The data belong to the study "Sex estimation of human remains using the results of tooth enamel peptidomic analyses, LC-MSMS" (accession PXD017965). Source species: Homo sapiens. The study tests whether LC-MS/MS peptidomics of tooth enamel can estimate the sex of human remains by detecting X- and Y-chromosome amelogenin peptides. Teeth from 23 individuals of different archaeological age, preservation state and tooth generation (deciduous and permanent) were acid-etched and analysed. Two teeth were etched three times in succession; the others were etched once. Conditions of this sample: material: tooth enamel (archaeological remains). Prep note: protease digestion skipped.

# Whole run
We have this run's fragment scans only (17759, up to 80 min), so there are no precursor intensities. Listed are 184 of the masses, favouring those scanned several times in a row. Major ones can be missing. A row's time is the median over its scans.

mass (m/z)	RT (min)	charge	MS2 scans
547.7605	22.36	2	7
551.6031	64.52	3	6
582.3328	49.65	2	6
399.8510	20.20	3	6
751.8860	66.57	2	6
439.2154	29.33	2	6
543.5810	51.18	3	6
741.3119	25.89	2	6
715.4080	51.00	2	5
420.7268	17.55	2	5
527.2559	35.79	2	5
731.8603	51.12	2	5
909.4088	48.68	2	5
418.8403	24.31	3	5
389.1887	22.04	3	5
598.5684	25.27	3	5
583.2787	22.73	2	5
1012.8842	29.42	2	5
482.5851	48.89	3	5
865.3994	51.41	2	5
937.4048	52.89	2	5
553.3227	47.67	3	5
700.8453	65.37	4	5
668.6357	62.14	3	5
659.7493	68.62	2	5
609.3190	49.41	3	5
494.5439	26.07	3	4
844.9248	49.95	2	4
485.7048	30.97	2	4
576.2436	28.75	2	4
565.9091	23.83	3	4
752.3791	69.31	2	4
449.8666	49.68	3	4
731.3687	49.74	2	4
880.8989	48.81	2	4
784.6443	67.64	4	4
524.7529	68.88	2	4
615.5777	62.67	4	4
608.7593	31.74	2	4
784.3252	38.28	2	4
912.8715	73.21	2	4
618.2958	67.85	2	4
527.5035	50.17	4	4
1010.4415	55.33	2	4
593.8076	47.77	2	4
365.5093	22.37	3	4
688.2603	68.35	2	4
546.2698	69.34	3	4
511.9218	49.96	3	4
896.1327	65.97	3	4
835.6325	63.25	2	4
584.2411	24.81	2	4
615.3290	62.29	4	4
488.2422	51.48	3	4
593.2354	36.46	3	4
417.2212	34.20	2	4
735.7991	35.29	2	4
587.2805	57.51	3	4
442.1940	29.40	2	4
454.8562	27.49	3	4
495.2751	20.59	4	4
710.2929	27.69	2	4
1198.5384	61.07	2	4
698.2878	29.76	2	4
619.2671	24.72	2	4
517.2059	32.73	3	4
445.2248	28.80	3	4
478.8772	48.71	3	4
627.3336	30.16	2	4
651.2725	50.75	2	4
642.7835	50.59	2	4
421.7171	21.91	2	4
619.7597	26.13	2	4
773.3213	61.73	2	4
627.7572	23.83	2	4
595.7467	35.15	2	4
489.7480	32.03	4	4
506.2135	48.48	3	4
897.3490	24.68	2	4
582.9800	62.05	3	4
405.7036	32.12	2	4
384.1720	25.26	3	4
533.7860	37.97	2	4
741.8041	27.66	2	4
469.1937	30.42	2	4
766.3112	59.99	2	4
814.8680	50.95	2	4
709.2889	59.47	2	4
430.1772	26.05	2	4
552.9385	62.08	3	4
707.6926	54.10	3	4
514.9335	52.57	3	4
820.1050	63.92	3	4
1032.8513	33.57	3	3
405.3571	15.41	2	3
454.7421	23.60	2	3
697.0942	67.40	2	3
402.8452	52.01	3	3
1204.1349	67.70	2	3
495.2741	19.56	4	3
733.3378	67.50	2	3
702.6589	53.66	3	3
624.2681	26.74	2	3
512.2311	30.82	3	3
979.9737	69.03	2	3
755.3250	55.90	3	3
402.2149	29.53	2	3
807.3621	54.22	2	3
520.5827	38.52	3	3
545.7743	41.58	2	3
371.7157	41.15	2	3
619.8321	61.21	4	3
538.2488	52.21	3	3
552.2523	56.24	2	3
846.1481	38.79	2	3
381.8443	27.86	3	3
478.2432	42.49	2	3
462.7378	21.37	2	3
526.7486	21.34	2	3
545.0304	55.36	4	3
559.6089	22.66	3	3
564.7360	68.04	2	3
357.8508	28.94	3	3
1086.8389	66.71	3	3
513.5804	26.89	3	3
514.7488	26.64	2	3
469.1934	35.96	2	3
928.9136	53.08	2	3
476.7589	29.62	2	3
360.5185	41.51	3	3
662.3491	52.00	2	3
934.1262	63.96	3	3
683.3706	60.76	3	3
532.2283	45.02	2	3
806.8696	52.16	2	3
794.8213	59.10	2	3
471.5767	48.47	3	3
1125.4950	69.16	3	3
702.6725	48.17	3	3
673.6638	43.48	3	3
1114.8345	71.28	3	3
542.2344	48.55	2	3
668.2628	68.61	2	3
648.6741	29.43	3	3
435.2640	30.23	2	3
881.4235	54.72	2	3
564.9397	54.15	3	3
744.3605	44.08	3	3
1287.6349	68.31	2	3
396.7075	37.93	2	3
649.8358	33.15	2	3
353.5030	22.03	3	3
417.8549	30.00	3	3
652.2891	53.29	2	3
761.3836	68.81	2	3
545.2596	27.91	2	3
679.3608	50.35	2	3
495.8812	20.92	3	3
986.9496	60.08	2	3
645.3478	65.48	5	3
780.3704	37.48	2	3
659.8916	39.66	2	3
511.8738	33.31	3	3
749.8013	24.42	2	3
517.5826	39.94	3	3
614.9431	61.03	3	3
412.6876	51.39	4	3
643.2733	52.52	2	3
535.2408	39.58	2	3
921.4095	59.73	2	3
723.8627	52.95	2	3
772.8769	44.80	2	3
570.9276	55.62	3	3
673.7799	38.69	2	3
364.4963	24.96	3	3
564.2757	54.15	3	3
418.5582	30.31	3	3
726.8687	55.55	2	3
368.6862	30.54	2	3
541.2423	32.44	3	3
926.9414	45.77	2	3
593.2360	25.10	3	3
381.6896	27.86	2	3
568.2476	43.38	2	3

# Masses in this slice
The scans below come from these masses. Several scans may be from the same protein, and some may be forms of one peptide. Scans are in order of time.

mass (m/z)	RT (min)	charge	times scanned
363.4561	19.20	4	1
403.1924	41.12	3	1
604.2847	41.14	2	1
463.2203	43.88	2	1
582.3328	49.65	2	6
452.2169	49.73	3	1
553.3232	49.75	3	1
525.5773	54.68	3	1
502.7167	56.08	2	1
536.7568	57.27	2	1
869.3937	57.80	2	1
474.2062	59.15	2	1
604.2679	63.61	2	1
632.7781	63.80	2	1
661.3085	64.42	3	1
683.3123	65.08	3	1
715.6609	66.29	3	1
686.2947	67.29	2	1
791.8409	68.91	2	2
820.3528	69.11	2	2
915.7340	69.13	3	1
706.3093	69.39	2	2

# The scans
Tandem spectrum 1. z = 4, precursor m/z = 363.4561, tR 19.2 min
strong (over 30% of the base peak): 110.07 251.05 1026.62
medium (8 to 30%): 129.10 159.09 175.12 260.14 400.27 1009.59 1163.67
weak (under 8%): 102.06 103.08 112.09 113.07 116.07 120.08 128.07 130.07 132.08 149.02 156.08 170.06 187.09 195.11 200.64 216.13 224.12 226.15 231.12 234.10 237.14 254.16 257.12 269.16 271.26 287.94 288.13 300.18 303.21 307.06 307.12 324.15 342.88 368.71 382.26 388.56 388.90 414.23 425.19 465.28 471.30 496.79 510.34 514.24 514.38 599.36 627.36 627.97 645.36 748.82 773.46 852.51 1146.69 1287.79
Shortlist:
1. TWHPRKSSAPKR [99%]
Source protein: Enamelin (ENAM, Q9NRM1)
Fragment ions: 110.07 imm. H | 112.09 imm. R-NH3 | 159.09 imm. W | 175.12 y1 | 200.64 y3^2+ | 216.13 internal KS | 226.15 internal PK | 254.16 internal PR | 260.14 a2 | 288.13 b2 | 303.21 y2 | 324.15 internal WH | 342.88 y9^3+ | 382.26 y3-H2O | 388.56 y10^3+ | 400.27 y3 | 425.19 b3 | 465.28 y8^2+ | 471.30 y4 | 627.36 y6-H2O | 645.36 y6 | 773.46 y7 | 1009.59 y9-NH3 | 1026.62 y9 | 1163.67 y10

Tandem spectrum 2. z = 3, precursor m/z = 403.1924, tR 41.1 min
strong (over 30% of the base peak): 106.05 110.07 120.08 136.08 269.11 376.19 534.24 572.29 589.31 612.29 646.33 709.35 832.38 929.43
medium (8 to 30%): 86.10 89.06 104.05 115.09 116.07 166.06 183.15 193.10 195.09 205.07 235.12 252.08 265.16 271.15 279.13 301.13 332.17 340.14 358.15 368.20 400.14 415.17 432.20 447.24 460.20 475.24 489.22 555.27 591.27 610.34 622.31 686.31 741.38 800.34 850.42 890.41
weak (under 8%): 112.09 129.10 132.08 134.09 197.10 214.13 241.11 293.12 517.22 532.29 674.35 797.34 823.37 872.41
Shortlist:
1. GYHGFGGRPPY [99%]
Source protein: Enamelin (ENAM, Q9NRM1)
Fragment ions: 110.07 imm. H | 112.09 imm. R-NH3 | 120.08 imm. F | 136.08 imm. Y | 193.10 a2 | 195.09 internal HG | 214.13 internal GR | 271.15 internal GGR | 279.13 y2 | 301.13 b6-H2O^2+ | 340.14 b3-H2O | 358.15 b3 | 368.20 internal GGRP | 376.19 y3 | 415.17 b4 | 589.31 y5 | 646.33 y6 | 832.38 b8 | 850.42 y8 | 929.43 b9

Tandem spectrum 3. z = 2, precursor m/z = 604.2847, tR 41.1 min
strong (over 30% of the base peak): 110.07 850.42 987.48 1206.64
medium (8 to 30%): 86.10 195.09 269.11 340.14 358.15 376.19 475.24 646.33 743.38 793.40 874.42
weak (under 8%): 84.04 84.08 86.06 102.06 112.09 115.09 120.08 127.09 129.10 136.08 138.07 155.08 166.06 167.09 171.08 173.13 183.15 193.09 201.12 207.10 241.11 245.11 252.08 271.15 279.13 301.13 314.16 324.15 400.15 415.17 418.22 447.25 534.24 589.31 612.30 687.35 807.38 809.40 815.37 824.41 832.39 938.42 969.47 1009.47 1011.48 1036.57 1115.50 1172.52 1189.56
Same neutral mass as scan 2, at another charge and at about the same time. Shared peaks include scan 2's b3, b4, b8, y2, y3, y5, y6 and y8.
Shortlist:
1. GYHGFGGRPPY [99%]
Source protein: Enamelin (ENAM, Q9NRM1)
Fragment ions: 110.07 imm. H | 112.09 imm. R-NH3 | 120.08 imm. F | 136.08 imm. Y | 167.09 internal HG-CO | 193.09 a2 | 195.09 internal HG | 271.15 internal GGR | 279.13 y2 | 301.13 b6-H2O^2+ | 340.14 b3-H2O | 358.15 b3 | 376.19 y3 | 415.17 b4 | 418.22 internal FGGR | 589.31 y5 | 646.33 y6 | 793.40 y7 | 832.39 b8 | 850.42 y8 | 987.48 y9 | 1009.47 b10-NH3

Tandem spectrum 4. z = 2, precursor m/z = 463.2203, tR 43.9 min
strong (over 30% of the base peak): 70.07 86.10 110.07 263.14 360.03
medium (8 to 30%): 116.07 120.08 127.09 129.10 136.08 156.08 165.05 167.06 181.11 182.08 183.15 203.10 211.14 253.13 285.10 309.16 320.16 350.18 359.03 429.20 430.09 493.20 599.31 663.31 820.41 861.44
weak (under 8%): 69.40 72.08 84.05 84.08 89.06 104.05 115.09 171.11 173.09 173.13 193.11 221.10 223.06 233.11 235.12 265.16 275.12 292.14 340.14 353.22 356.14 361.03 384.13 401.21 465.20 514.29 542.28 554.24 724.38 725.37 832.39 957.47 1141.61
Shortlist:
1. HM(+15.99)AHLGPF [95%]
Source protein: Enamelin (ENAM, Q9NRM1)
Fragment ions: 70.07 imm. P | 86.10 imm. L/I | 104.05 imm. M | 110.07 imm. H | 120.08 imm. F | 171.11 internal LG | 221.10 b2-CH4SO | 263.14 y2 | 285.10 b2 | 292.14 b3-CH4SO | 320.16 y3 | 356.14 b3 | 429.20 b4-CH4SO | 465.20 a4 | 493.20 b4 | 542.28 b5-CH4SO | 599.31 b6-CH4SO | 663.31 b6 | 724.38 y7-CH4SO

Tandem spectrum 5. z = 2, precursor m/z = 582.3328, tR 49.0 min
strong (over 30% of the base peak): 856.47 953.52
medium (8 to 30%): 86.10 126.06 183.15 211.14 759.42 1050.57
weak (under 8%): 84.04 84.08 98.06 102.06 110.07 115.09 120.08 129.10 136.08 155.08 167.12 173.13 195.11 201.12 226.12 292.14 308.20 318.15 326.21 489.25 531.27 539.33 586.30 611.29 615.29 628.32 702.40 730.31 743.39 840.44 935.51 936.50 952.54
Shortlist:
1. LPPPGYGRPPI [99%]
Source protein: Enamelin (ENAM, Q9NRM1)
Fragment ions: 86.10 imm. L/I | 136.08 imm. Y | 155.08 internal PG | 167.12 internal PP-CO | 183.15 a2 | 195.11 internal PP | 211.14 b2 | 308.20 b3 | 318.15 internal PGY | 326.21 y3 | 531.27 internal PGYGR | 539.33 y5 | 628.32 internal PPGYGR | 702.40 y6 | 759.42 y7 | 856.47 y8 | 935.51 b9 | 936.50 y9-NH3 | 953.52 y9 | 1050.57 y10

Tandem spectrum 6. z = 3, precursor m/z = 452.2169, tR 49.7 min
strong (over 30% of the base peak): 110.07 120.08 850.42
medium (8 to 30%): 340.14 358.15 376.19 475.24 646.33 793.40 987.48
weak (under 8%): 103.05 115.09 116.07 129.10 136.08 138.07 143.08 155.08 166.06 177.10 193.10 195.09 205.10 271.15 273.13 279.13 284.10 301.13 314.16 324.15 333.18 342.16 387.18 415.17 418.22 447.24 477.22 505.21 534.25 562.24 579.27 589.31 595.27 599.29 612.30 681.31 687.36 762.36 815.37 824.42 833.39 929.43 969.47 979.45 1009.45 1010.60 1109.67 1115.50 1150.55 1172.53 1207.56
Against scan 2, the neutral mass is about 147.07 Da heavier. Shared peaks include that scan's y2, y3, y5, y6 and y8. Shifted by that mass: scan 2's b3 to 505.21 (b4 here), b4 to 562.24 (b5 here), b8 to 979.45 (b9 here).
Shortlist:
1. FGYHGFGGRPPY [99%]
Source protein: Enamelin (ENAM, Q9NRM1)
Fragment ions: 110.07 imm. H | 120.08 imm. F | 136.08 imm. Y | 177.10 a2 | 195.09 internal HG | 205.10 b2 | 271.15 internal GGR | 273.13 internal YH-CO | 279.13 y2 | 301.13 internal YH | 342.16 internal HGF | 358.15 internal GYH | 376.19 y3 | 415.17 internal GYHG | 418.22 internal FGGR | 477.22 a4 | 505.21 b4 | 534.25 a5 | 562.24 b5 | 589.31 y5 | 646.33 y6 | 793.40 y7 | 833.39 y8-NH3 | 850.42 y8 | 979.45 b9 | 987.48 y9 | 1207.56 y11

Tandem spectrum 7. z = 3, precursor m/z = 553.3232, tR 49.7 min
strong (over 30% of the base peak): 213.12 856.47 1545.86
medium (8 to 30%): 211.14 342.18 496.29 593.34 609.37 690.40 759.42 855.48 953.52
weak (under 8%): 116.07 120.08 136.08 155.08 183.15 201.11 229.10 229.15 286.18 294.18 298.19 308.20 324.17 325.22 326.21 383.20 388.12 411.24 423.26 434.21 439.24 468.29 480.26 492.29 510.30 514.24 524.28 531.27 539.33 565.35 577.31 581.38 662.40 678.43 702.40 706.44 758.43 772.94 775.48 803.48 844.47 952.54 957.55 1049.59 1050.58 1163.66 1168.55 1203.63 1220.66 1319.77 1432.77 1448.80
Relative to scan 5, the neutral mass is about 494.30 Da heavier. The peaks in common include that scan's b2, y3, y5, y6, y7, y8, y9 and y10.
Shortlist:
1. IPQRLPPPGYGRPPI [99%]
Source protein: Enamelin (ENAM, Q9NRM1)
Fragment ions: 136.08 imm. Y | 183.15 a2 | 211.14 b2 | 229.15 y2 | 308.20 y3-H2O | 326.21 y3 | 434.21 internal GYGR | 531.27 internal PGYGR | 539.33 y5 | 702.40 y6 | 759.42 y7 | 772.94 y14^2+ | 856.47 y8 | 953.52 y9 | 1050.58 y10 | 1163.66 y11 | 1319.77 y12

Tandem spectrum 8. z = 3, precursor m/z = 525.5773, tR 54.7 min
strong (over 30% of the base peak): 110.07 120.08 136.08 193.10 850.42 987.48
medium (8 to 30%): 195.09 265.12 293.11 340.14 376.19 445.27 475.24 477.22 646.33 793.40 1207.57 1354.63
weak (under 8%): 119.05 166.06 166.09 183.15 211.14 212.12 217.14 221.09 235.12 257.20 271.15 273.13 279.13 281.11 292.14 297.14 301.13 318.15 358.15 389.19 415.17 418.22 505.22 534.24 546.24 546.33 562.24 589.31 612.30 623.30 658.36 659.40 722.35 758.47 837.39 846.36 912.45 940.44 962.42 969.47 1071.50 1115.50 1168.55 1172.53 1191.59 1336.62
Relative to scan 6, the neutral mass is about 220.08 Da heavier. The peaks in common include scan 6's y2, y3, y5, y6, y7, y8, y9 and y11.
Shortlist:
1. GYFGYHGFGGRPPY [99%]
Source protein: Enamelin (ENAM, Q9NRM1)
Fragment ions: 110.07 imm. H | 120.08 imm. F | 136.08 imm. Y | 193.10 a2 | 195.09 internal HG | 221.09 b2 | 271.15 internal GGR | 273.13 internal YH-CO | 279.13 y2 | 301.13 internal YH | 358.15 internal GYH | 376.19 y3 | 415.17 internal GYHG | 418.22 internal FGGR | 505.22 internal FGYH | 589.31 y5 | 646.33 y6 | 793.40 y7 | 850.42 y8 | 987.48 y9 | 1207.57 y11 | 1354.63 y12

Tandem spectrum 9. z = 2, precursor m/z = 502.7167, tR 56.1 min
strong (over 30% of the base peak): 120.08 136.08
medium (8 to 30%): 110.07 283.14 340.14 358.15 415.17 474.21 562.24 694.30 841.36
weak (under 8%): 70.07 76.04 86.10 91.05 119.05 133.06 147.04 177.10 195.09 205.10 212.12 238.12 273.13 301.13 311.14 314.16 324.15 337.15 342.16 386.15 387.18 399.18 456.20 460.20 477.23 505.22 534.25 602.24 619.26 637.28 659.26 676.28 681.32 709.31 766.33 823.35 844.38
Shortlist:
1. YFGYHGFGG [99%]
Source protein: Enamelin (ENAM, Q9NRM1)
Fragment ions: 76.04 y1 | 110.07 imm. H | 120.08 imm. F | 133.06 y2 | 136.08 imm. Y | 177.10 internal FG-CO | 195.09 internal HG | 205.10 internal FG | 273.13 internal YH-CO | 283.14 a2 | 301.13 internal YH | 311.14 b2 | 337.15 y4 | 342.16 internal HGF | 358.15 internal GYH | 399.18 internal HGFG | 415.17 internal GYHG | 456.20 b8-H2O^2+ | 474.21 y5 | 505.22 internal FGYH | 637.28 y6 | 694.30 y7 | 841.36 y8

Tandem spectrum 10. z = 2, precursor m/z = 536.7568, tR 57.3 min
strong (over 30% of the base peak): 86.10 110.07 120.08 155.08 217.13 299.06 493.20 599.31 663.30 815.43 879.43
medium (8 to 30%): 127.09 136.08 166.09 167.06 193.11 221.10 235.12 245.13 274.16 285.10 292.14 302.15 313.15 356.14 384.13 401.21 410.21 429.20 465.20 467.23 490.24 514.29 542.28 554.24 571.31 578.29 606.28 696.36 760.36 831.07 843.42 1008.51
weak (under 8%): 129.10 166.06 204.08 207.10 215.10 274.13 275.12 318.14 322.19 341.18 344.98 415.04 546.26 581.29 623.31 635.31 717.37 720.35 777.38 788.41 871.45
Relative to scan 4, this peptide measures about 147.07 Da heavier. Shared peaks include that scan's b2, b3, b4 and b6. Moved by the same mass: scan 4's y2 to 410.21 (y3 here), y3 to 467.23 (y4 here).
Shortlist:
1. HM(+15.99)AHLGPFF [99%]
Source protein: Enamelin (ENAM, Q9NRM1)
Fragment ions: 86.10 imm. L/I | 110.07 imm. H | 120.08 imm. F | 127.09 internal GP-CO | 155.08 internal GP | 166.09 y1 | 217.13 internal PF-CO | 221.10 b2-CH4SO | 245.13 internal PF | 285.10 b2 | 292.14 b3-CH4SO | 302.15 internal GPF | 313.15 y2 | 322.19 internal AHL | 356.14 b3 | 410.21 y3 | 429.20 b4-CH4SO | 465.20 a4 | 467.23 y4 | 493.20 b4 | 542.28 b5-CH4SO | 578.29 a5 | 599.31 b6-CH4SO | 606.28 b5 | 635.31 a6 | 663.30 b6 | 696.36 b7-CH4SO | 717.37 y6 | 760.36 b7 | 788.41 y7 | 871.45 y8-CH4SO

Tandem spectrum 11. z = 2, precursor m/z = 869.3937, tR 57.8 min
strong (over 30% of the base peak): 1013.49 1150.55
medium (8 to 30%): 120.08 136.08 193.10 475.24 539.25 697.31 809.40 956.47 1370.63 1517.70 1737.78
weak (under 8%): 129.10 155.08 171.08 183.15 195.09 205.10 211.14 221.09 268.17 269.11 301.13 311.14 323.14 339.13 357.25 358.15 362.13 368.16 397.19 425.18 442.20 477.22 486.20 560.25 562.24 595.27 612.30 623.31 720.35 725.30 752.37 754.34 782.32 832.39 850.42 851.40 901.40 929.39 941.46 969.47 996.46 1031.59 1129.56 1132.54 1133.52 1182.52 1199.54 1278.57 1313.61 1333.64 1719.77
Compared with scan 8, the neutral mass is about 163.06 Da heavier. Shared peaks include scan 8's b2. Moved by the same mass: scan 8's y2 to 442.20 (y3 here), y3 to 539.25 (y4 here), y5 to 752.37 (y6 here), y6 to 809.40 (y7 here), y7 to 956.47 (y8 here).
Shortlist:
1. GYFGYHGFGGRPPYY [99%]
Source protein: Enamelin (ENAM, Q9NRM1)
Fragment ions: 120.08 imm. F | 136.08 imm. Y | 193.10 a2 | 195.09 internal HG | 205.10 internal FG | 221.09 b2 | 301.13 internal YH | 311.14 internal YF | 358.15 internal GYH | 368.16 b3 | 397.19 a4 | 425.18 b4 | 442.20 y3 | 539.25 y4 | 697.31 a6 | 725.30 b6 | 752.37 y6 | 782.32 b7 | 809.40 y7 | 901.40 a8 | 929.39 b8 | 956.47 y8 | 996.46 y9-NH3 | 1013.49 y9 | 1133.52 y10-NH3 | 1150.55 y10 | 1182.52 b11-NH3 | 1199.54 b11 | 1313.61 y11 | 1370.63 y12 | 1517.70 y13 | 1737.78 parent

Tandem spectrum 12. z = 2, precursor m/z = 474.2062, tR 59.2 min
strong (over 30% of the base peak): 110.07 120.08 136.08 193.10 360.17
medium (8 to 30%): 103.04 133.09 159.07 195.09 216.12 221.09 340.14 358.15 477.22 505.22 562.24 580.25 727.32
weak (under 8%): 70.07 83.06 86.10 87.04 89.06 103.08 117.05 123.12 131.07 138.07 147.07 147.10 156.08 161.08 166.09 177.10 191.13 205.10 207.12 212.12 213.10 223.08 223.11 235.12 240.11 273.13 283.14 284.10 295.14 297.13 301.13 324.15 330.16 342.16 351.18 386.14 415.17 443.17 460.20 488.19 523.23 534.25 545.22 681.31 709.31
Relative to scan 8, this peptide measures about 627.31 Da lighter. The peaks in common include that scan's b2. Shifted by that mass: that scan's y7 to 166.09 (y1 here), y8 to 223.11 (y2 here), y9 to 360.17 (y3 here), y11 to 580.25 (y5 here), y12 to 727.32 (y6 here).
Shortlist:
1. GYFGYHGF [95%]
Source protein: Enamelin (ENAM, Q9NRM1)
Fragment ions: 110.07 imm. H | 120.08 imm. F | 136.08 imm. Y | 166.09 y1 | 193.10 a2 | 195.09 internal HG | 205.10 y2-H2O | 221.09 b2 | 223.11 y2 | 273.13 internal YH-CO | 301.13 internal YH | 342.16 y3-H2O | 358.15 internal GYH | 360.17 y3 | 415.17 internal GYHG | 505.22 y4-H2O | 523.23 y4 | 580.25 y5 | 727.32 y6

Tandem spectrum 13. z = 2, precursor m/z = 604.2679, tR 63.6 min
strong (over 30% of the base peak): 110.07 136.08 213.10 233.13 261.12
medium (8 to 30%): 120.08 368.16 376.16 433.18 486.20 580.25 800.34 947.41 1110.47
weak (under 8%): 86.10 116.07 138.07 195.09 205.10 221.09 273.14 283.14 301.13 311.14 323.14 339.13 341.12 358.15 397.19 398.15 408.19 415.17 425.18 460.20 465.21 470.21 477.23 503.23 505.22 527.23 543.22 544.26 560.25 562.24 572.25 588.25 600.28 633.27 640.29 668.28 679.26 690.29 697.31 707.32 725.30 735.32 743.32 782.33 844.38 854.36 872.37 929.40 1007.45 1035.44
Shortlist:
1. PYFGYFGYHG [90%]
Source protein: Enamelin (ENAM, Q9NRM1)
Fragment ions: 110.07 imm. H | 120.08 imm. F | 136.08 imm. Y | 195.09 y2-H2O | 205.10 internal FG | 213.10 y2 | 221.09 internal GY | 233.13 a2 | 261.12 b2 | 273.14 internal YH-CO | 283.14 internal YF-CO | 301.13 internal YH | 311.14 internal YF | 358.15 y3-H2O | 368.16 internal YFG | 376.16 y3 | 408.19 b3 | 415.17 y4-H2O | 425.18 internal GYFG | 433.18 y4 | 465.21 b4 | 505.22 internal FGYH | 580.25 y5 | 743.32 y6 | 800.34 y7 | 947.41 y8 | 1110.47 y9

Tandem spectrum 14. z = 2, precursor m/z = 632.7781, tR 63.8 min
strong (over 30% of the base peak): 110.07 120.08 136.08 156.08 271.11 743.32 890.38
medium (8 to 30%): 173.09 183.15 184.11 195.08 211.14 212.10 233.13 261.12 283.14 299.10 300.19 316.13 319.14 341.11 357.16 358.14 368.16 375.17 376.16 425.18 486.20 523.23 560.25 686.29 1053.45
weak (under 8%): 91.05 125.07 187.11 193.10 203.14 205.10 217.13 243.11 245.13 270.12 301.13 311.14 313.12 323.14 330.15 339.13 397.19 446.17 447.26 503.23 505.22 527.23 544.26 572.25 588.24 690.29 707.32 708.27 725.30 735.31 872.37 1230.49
Shortlist:
1. NPYFGYFGYH [99%]
Source protein: Enamelin (ENAM, Q9NRM1)
Fragment ions: 110.07 imm. H | 120.08 imm. F | 136.08 imm. Y | 156.08 y1 | 184.11 a2 | 195.08 b2-NH3 | 205.10 internal FG | 212.10 b2 | 233.13 internal PY-CO | 261.12 internal PY | 283.14 internal YF-CO | 301.13 y2-H2O | 311.14 internal YF | 319.14 y2 | 357.16 b3-H2O | 358.14 b3-NH3 | 368.16 internal YFG | 375.17 b3 | 376.16 y3 | 425.18 internal GYFG | 523.23 y4 | 527.23 y8^2+ | 686.29 y5 | 743.32 y6 | 872.37 b7-NH3 | 890.38 y7 | 1053.45 y8

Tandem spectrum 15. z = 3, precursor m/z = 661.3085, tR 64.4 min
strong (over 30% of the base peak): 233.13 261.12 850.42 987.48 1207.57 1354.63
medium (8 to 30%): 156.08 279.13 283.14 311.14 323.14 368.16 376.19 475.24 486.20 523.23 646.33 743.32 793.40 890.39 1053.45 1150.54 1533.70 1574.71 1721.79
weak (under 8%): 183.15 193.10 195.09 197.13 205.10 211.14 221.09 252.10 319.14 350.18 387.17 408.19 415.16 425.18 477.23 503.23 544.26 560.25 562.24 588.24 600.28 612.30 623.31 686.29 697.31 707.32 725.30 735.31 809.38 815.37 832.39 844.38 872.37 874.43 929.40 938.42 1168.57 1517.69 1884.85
Against scan 8, the neutral mass is about 407.19 Da heavier. Recurring here: scan 8's y2, y6, y7, y8, y9, y11 and y12.
Shortlist:
1. PYFGYFGYHGFGGRPPY [99%]
Source protein: Enamelin (ENAM, Q9NRM1)
Fragment ions: 193.10 internal GY-CO | 195.09 internal HG | 205.10 internal FG | 221.09 internal GY | 233.13 a2 | 261.12 b2 | 279.13 y2 | 283.14 internal YF-CO | 311.14 internal YF | 319.14 internal GFGG | 368.16 internal YFG | 408.19 b3 | 425.18 internal GYFG | 646.33 y6 | 697.31 b12^2+ | 793.40 y7 | 850.42 y8 | 987.48 y9 | 1150.54 y10 | 1207.57 y11 | 1354.63 y12 | 1517.69 y13 | 1574.71 y14 | 1721.79 y15 | 1884.85 y16

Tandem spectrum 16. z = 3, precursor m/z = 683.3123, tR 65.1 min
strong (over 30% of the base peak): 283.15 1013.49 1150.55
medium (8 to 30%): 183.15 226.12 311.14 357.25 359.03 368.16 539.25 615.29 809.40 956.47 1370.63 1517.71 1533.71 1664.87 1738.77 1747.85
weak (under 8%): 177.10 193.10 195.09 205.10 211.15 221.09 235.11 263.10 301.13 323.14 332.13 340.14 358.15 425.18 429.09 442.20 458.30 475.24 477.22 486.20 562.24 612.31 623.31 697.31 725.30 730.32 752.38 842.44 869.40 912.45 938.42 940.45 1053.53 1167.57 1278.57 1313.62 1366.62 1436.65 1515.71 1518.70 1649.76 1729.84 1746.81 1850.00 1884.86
Against scan 11, this peptide measures about 310.14 Da heavier. The peaks in common include that scan's y6, y7, y8, y9, y10, y11, y12 and y13.
Shortlist:
1. YFGYFGYHGFGGRPPYY [99%]
Source protein: Enamelin (ENAM, Q9NRM1)
Fragment ions: 177.10 internal FG-CO | 193.10 internal GY-CO | 195.09 internal HG | 205.10 internal FG | 221.09 internal GY | 283.15 a2 | 301.13 internal YH | 311.14 b2 | 368.16 b3 | 425.18 internal GYFG | 442.20 y3 | 539.25 y4 | 752.38 y6 | 809.40 y7 | 869.40 y15^2+ | 956.47 y8 | 1013.49 y9 | 1150.55 y10 | 1313.62 y11 | 1370.63 y12 | 1517.71 y13 | 1884.86 y16

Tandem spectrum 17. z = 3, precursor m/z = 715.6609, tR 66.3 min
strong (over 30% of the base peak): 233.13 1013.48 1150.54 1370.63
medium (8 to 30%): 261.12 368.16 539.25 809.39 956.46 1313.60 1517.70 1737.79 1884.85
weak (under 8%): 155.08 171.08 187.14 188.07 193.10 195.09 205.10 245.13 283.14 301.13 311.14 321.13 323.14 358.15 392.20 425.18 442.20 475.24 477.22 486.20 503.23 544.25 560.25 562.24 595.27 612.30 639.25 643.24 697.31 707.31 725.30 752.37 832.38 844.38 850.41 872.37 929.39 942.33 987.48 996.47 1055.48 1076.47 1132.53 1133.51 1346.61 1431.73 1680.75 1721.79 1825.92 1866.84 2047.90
Compared with scan 16, the neutral mass is about 97.05 Da heavier. The peaks in common include scan 16's y7, y8, y9, y10, y11, y12, y13 and y16.
Shortlist:
1. PYFGYFGYHGFGGRPPYY [99%]
Source protein: Enamelin (ENAM, Q9NRM1)
Fragment ions: 195.09 internal HG | 205.10 internal FG | 233.13 a2 | 261.12 b2 | 283.14 internal YF-CO | 301.13 internal YH | 311.14 internal YF | 358.15 internal GYH | 368.16 internal YFG | 425.18 internal GYFG | 442.20 y3 | 539.25 y4 | 752.37 y6 | 809.39 y7 | 956.46 y8 | 996.47 y9-NH3 | 1013.48 y9 | 1133.51 y10-NH3 | 1150.54 y10 | 1313.60 y11 | 1370.63 y12 | 1517.70 y13 | 1680.75 y14 | 1737.79 y15 | 1884.85 y16 | 2047.90 y17

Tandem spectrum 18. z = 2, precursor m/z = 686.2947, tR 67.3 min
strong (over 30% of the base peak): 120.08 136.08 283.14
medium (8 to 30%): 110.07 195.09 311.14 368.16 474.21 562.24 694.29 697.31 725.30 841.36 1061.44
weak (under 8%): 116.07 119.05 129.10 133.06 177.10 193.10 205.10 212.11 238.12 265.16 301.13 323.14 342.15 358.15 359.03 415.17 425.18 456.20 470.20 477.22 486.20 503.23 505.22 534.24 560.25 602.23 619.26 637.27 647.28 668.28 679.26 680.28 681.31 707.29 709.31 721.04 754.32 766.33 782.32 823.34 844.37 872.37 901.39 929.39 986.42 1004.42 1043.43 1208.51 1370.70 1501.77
Relative to scan 9, this peptide measures about 367.16 Da heavier. Shared peaks include scan 9's b2, y2, y5, y6, y7 and y8.
Shortlist:
1. YFGYFGYHGFGG [99%]
Source protein: Enamelin (ENAM, Q9NRM1)
Fragment ions: 110.07 imm. H | 120.08 imm. F | 133.06 y2 | 136.08 imm. Y | 177.10 internal FG-CO | 195.09 internal HG | 205.10 internal FG | 283.14 a2 | 301.13 internal YH | 311.14 b2 | 342.15 internal HGF | 358.15 internal GYH | 368.16 b3 | 415.17 internal GYHG | 425.18 internal GYFG | 474.21 y5 | 505.22 internal FGYH | 637.27 y6 | 694.29 y7 | 841.36 y8 | 1004.42 y9 | 1061.44 y10 | 1208.51 y11

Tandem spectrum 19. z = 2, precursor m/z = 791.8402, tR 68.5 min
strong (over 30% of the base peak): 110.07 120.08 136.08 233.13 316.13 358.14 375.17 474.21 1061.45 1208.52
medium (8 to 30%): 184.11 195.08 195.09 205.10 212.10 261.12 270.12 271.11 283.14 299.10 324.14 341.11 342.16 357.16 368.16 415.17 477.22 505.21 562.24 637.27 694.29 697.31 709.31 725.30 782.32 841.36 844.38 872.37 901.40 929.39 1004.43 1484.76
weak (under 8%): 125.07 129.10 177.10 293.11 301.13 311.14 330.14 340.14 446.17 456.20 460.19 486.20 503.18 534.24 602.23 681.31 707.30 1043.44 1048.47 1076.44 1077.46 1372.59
Relative to scan 18, the neutral mass is about 211.09 Da heavier. Shared peaks include that scan's y5, y6, y7, y8, y9, y10 and y11.
Shortlist:
1. NPYFGYFGYHGFGG [99%]
Source protein: Enamelin (ENAM, Q9NRM1)
Fragment ions: 110.07 imm. H | 120.08 imm. F | 136.08 imm. Y | 177.10 internal FG-CO | 184.11 a2 | 195.08 b2-NH3 | 195.09 internal HG | 205.10 internal FG | 212.10 b2 | 233.13 internal PY-CO | 261.12 internal PY | 283.14 internal YF-CO | 301.13 internal YH | 311.14 internal YF | 342.16 internal HGF | 357.16 b3-H2O | 358.14 b3-NH3 | 368.16 internal YFG | 375.17 b3 | 415.17 internal GYHG | 474.21 y5 | 637.27 y6 | 694.29 y7 | 841.36 y8 | 1004.43 y9 | 1061.45 y10 | 1208.52 y11

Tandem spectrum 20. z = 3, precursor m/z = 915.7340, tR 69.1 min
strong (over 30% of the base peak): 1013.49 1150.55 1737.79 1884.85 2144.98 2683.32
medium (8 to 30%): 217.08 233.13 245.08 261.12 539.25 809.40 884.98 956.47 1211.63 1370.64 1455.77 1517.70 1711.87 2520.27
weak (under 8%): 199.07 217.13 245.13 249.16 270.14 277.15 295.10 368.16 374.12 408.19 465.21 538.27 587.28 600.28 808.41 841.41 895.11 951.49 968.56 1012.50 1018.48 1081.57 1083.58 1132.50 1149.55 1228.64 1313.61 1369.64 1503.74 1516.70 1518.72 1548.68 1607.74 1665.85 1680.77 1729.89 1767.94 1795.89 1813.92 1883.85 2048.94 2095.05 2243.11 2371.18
Compared with scan 17, this peptide measures about 600.22 Da heavier. The peaks in common include scan 17's y9, y10, y11, y12, y13, y14, y15 and y16.
Shortlist:
1. NEEGGNPYFGYFGYHGFGGRPPYY [99%]
Source protein: Enamelin (ENAM, Q9NRM1)
Fragment ions: 368.16 internal YFG | 465.21 internal PYFG | 539.25 y4 | 809.40 y7 | 956.47 y8 | 1013.49 y9 | 1150.55 y10 | 1313.61 y11 | 1370.64 y12 | 1517.70 y13 | 1680.77 y14 | 1737.79 y15 | 1884.85 y16 | 2144.98 y18

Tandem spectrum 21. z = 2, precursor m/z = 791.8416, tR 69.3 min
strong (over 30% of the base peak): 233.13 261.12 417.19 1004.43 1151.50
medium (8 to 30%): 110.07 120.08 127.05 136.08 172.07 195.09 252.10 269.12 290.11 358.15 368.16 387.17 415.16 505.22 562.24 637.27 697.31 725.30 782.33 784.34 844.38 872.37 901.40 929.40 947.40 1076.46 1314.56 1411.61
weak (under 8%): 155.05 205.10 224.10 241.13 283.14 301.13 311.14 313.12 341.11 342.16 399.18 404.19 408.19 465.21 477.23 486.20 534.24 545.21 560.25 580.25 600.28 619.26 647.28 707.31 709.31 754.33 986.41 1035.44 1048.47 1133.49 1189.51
Shortlist:
1. GNPYFGYFGYHGFG [99%]
Source protein: Enamelin (ENAM, Q9NRM1)
Fragment ions: 110.07 imm. H | 120.08 imm. F | 136.08 imm. Y | 155.05 b2-NH3 | 172.07 b2 | 195.09 internal HG | 205.10 y2-H2O | 233.13 internal PY-CO | 241.13 a3 | 252.10 b3-NH3 | 261.12 internal PY | 269.12 b3 | 283.14 internal YF-CO | 301.13 internal YH | 311.14 internal YF | 342.16 internal HGF | 358.15 internal GYH | 368.16 internal YFG | 399.18 y4-H2O | 408.19 internal PYF | 415.16 b4-NH3 | 417.19 y4 | 465.21 internal PYFG | 505.22 internal FGYH | 580.25 y5 | 619.26 b6-NH3 | 637.27 y6 | 754.33 b13^2+ | 784.34 y7 | 947.40 y8 | 986.41 b9-NH3 | 1004.43 y9 | 1151.50 y10 | 1314.56 y11 | 1411.61 y12

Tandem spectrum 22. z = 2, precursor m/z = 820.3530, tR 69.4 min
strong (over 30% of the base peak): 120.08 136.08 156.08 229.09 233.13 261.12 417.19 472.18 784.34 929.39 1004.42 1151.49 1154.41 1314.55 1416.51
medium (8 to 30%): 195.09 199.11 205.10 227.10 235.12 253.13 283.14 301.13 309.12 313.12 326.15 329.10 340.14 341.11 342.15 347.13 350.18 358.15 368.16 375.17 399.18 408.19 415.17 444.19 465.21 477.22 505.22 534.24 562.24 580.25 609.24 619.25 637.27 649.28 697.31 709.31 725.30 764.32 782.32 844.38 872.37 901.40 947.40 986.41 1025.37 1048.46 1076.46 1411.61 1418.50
Against scan 21, the neutral mass is about 57.02 Da heavier. Recurring here: that scan's y5, y6, y7, y8, y9, y10, y11 and y12. Shifted by that mass: that scan's b2 to 229.09 (b3 here), b3 to 326.15 (b4 here).
Shortlist:
1. GGNPYFGYFGYHGFG [99%]
Source protein: Enamelin (ENAM, Q9NRM1)
Fragment ions: 120.08 imm. F | 136.08 imm. Y | 195.09 internal HG | 205.10 y2-H2O | 229.09 b3 | 233.13 internal PY-CO | 261.12 internal PY | 301.13 internal YH | 309.12 b4-NH3 | 326.15 b4 | 342.15 internal HGF | 358.15 internal GYH | 368.16 internal YFG | 375.17 internal NPY | 399.18 y4-H2O | 415.17 internal GYHG | 417.19 y4 | 465.21 internal PYFG | 472.18 b5-NH3 | 505.22 internal FGYH | 580.25 y5 | 619.25 b6-NH3 | 637.27 y6 | 784.34 y7 | 947.40 y8 | 1004.42 y9 | 1151.49 y10 | 1314.55 y11 | 1411.61 y12

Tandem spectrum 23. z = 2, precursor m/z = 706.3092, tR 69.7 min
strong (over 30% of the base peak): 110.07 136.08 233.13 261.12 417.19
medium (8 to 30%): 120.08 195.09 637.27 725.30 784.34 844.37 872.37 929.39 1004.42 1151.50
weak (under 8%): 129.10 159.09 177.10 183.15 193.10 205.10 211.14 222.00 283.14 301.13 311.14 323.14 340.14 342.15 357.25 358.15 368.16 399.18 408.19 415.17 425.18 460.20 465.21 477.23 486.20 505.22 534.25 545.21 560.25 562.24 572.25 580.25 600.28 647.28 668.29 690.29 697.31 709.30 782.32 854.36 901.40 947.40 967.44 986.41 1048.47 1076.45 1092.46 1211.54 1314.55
Against scan 21, this peptide measures about 171.06 Da lighter. Recurring here: that scan's y4, y5, y6, y7, y8, y9, y10 and y11.
Shortlist:
1. PYFGYFGYHGFG [99%]
Source protein: Enamelin (ENAM, Q9NRM1)
Fragment ions: 110.07 imm. H | 120.08 imm. F | 136.08 imm. Y | 195.09 internal HG | 205.10 y2-H2O | 233.13 a2 | 261.12 b2 | 283.14 internal YF-CO | 301.13 internal YH | 311.14 internal YF | 342.15 internal HGF | 358.15 internal GYH | 368.16 internal YFG | 399.18 y4-H2O | 408.19 b3 | 415.17 internal GYHG | 417.19 y4 | 425.18 internal GYFG | 465.21 b4 | 505.22 internal FGYH | 580.25 y5 | 637.27 y6 | 697.31 parent-H2O^2+ | 784.34 y7 | 947.40 y8 | 1004.42 y9 | 1151.50 y10 | 1314.55 y11

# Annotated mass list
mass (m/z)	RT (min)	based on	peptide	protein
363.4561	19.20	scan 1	TWHPRKSSAPKR	ENAM
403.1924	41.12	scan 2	GYHGFGGRPPY	ENAM
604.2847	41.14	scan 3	GYHGFGGRPPY	ENAM
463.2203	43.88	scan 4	HM(+15.99)AHLGPF	ENAM
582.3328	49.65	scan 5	LPPPGYGRPPI	ENAM
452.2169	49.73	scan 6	FGYHGFGGRPPY	ENAM
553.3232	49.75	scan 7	IPQRLPPPGYGRPPI	ENAM
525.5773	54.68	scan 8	GYFGYHGFGGRPPY	ENAM
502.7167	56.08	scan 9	YFGYHGFGG	ENAM
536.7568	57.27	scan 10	HM(+15.99)AHLGPFF	ENAM
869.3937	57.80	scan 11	GYFGYHGFGGRPPYY	ENAM
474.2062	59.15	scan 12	GYFGYHGF	ENAM
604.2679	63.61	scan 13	PYFGYFGYHG	ENAM
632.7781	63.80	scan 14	NPYFGYFGYH	ENAM
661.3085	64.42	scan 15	PYFGYFGYHGFGGRPPY	ENAM
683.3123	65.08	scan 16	YFGYFGYHGFGGRPPYY	ENAM
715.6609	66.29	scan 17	PYFGYFGYHGFGGRPPYY	ENAM
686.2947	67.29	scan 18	YFGYFGYHGFGG	ENAM
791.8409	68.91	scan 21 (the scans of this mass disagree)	GNPYFGYFGYHGFG	ENAM
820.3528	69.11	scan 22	GGNPYFGYFGYHGFG	ENAM
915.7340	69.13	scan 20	NEEGGNPYFGYFGYHGFGGRPPYY	ENAM
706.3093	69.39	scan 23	PYFGYFGYHGFG	ENAM

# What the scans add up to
- Scans 1, 2, 3, 4, 5, 6, 7, 8, 9, 10, 11, 12, 13, 14, 15, 16, 17, 18, 19, 20, 21, 22 and 23: 22 peptides of Enamelin (ENAM, Q9NRM1). These scans cover residues 70-78, 101-112, 176-190 and 192-215 of its 1142 residues.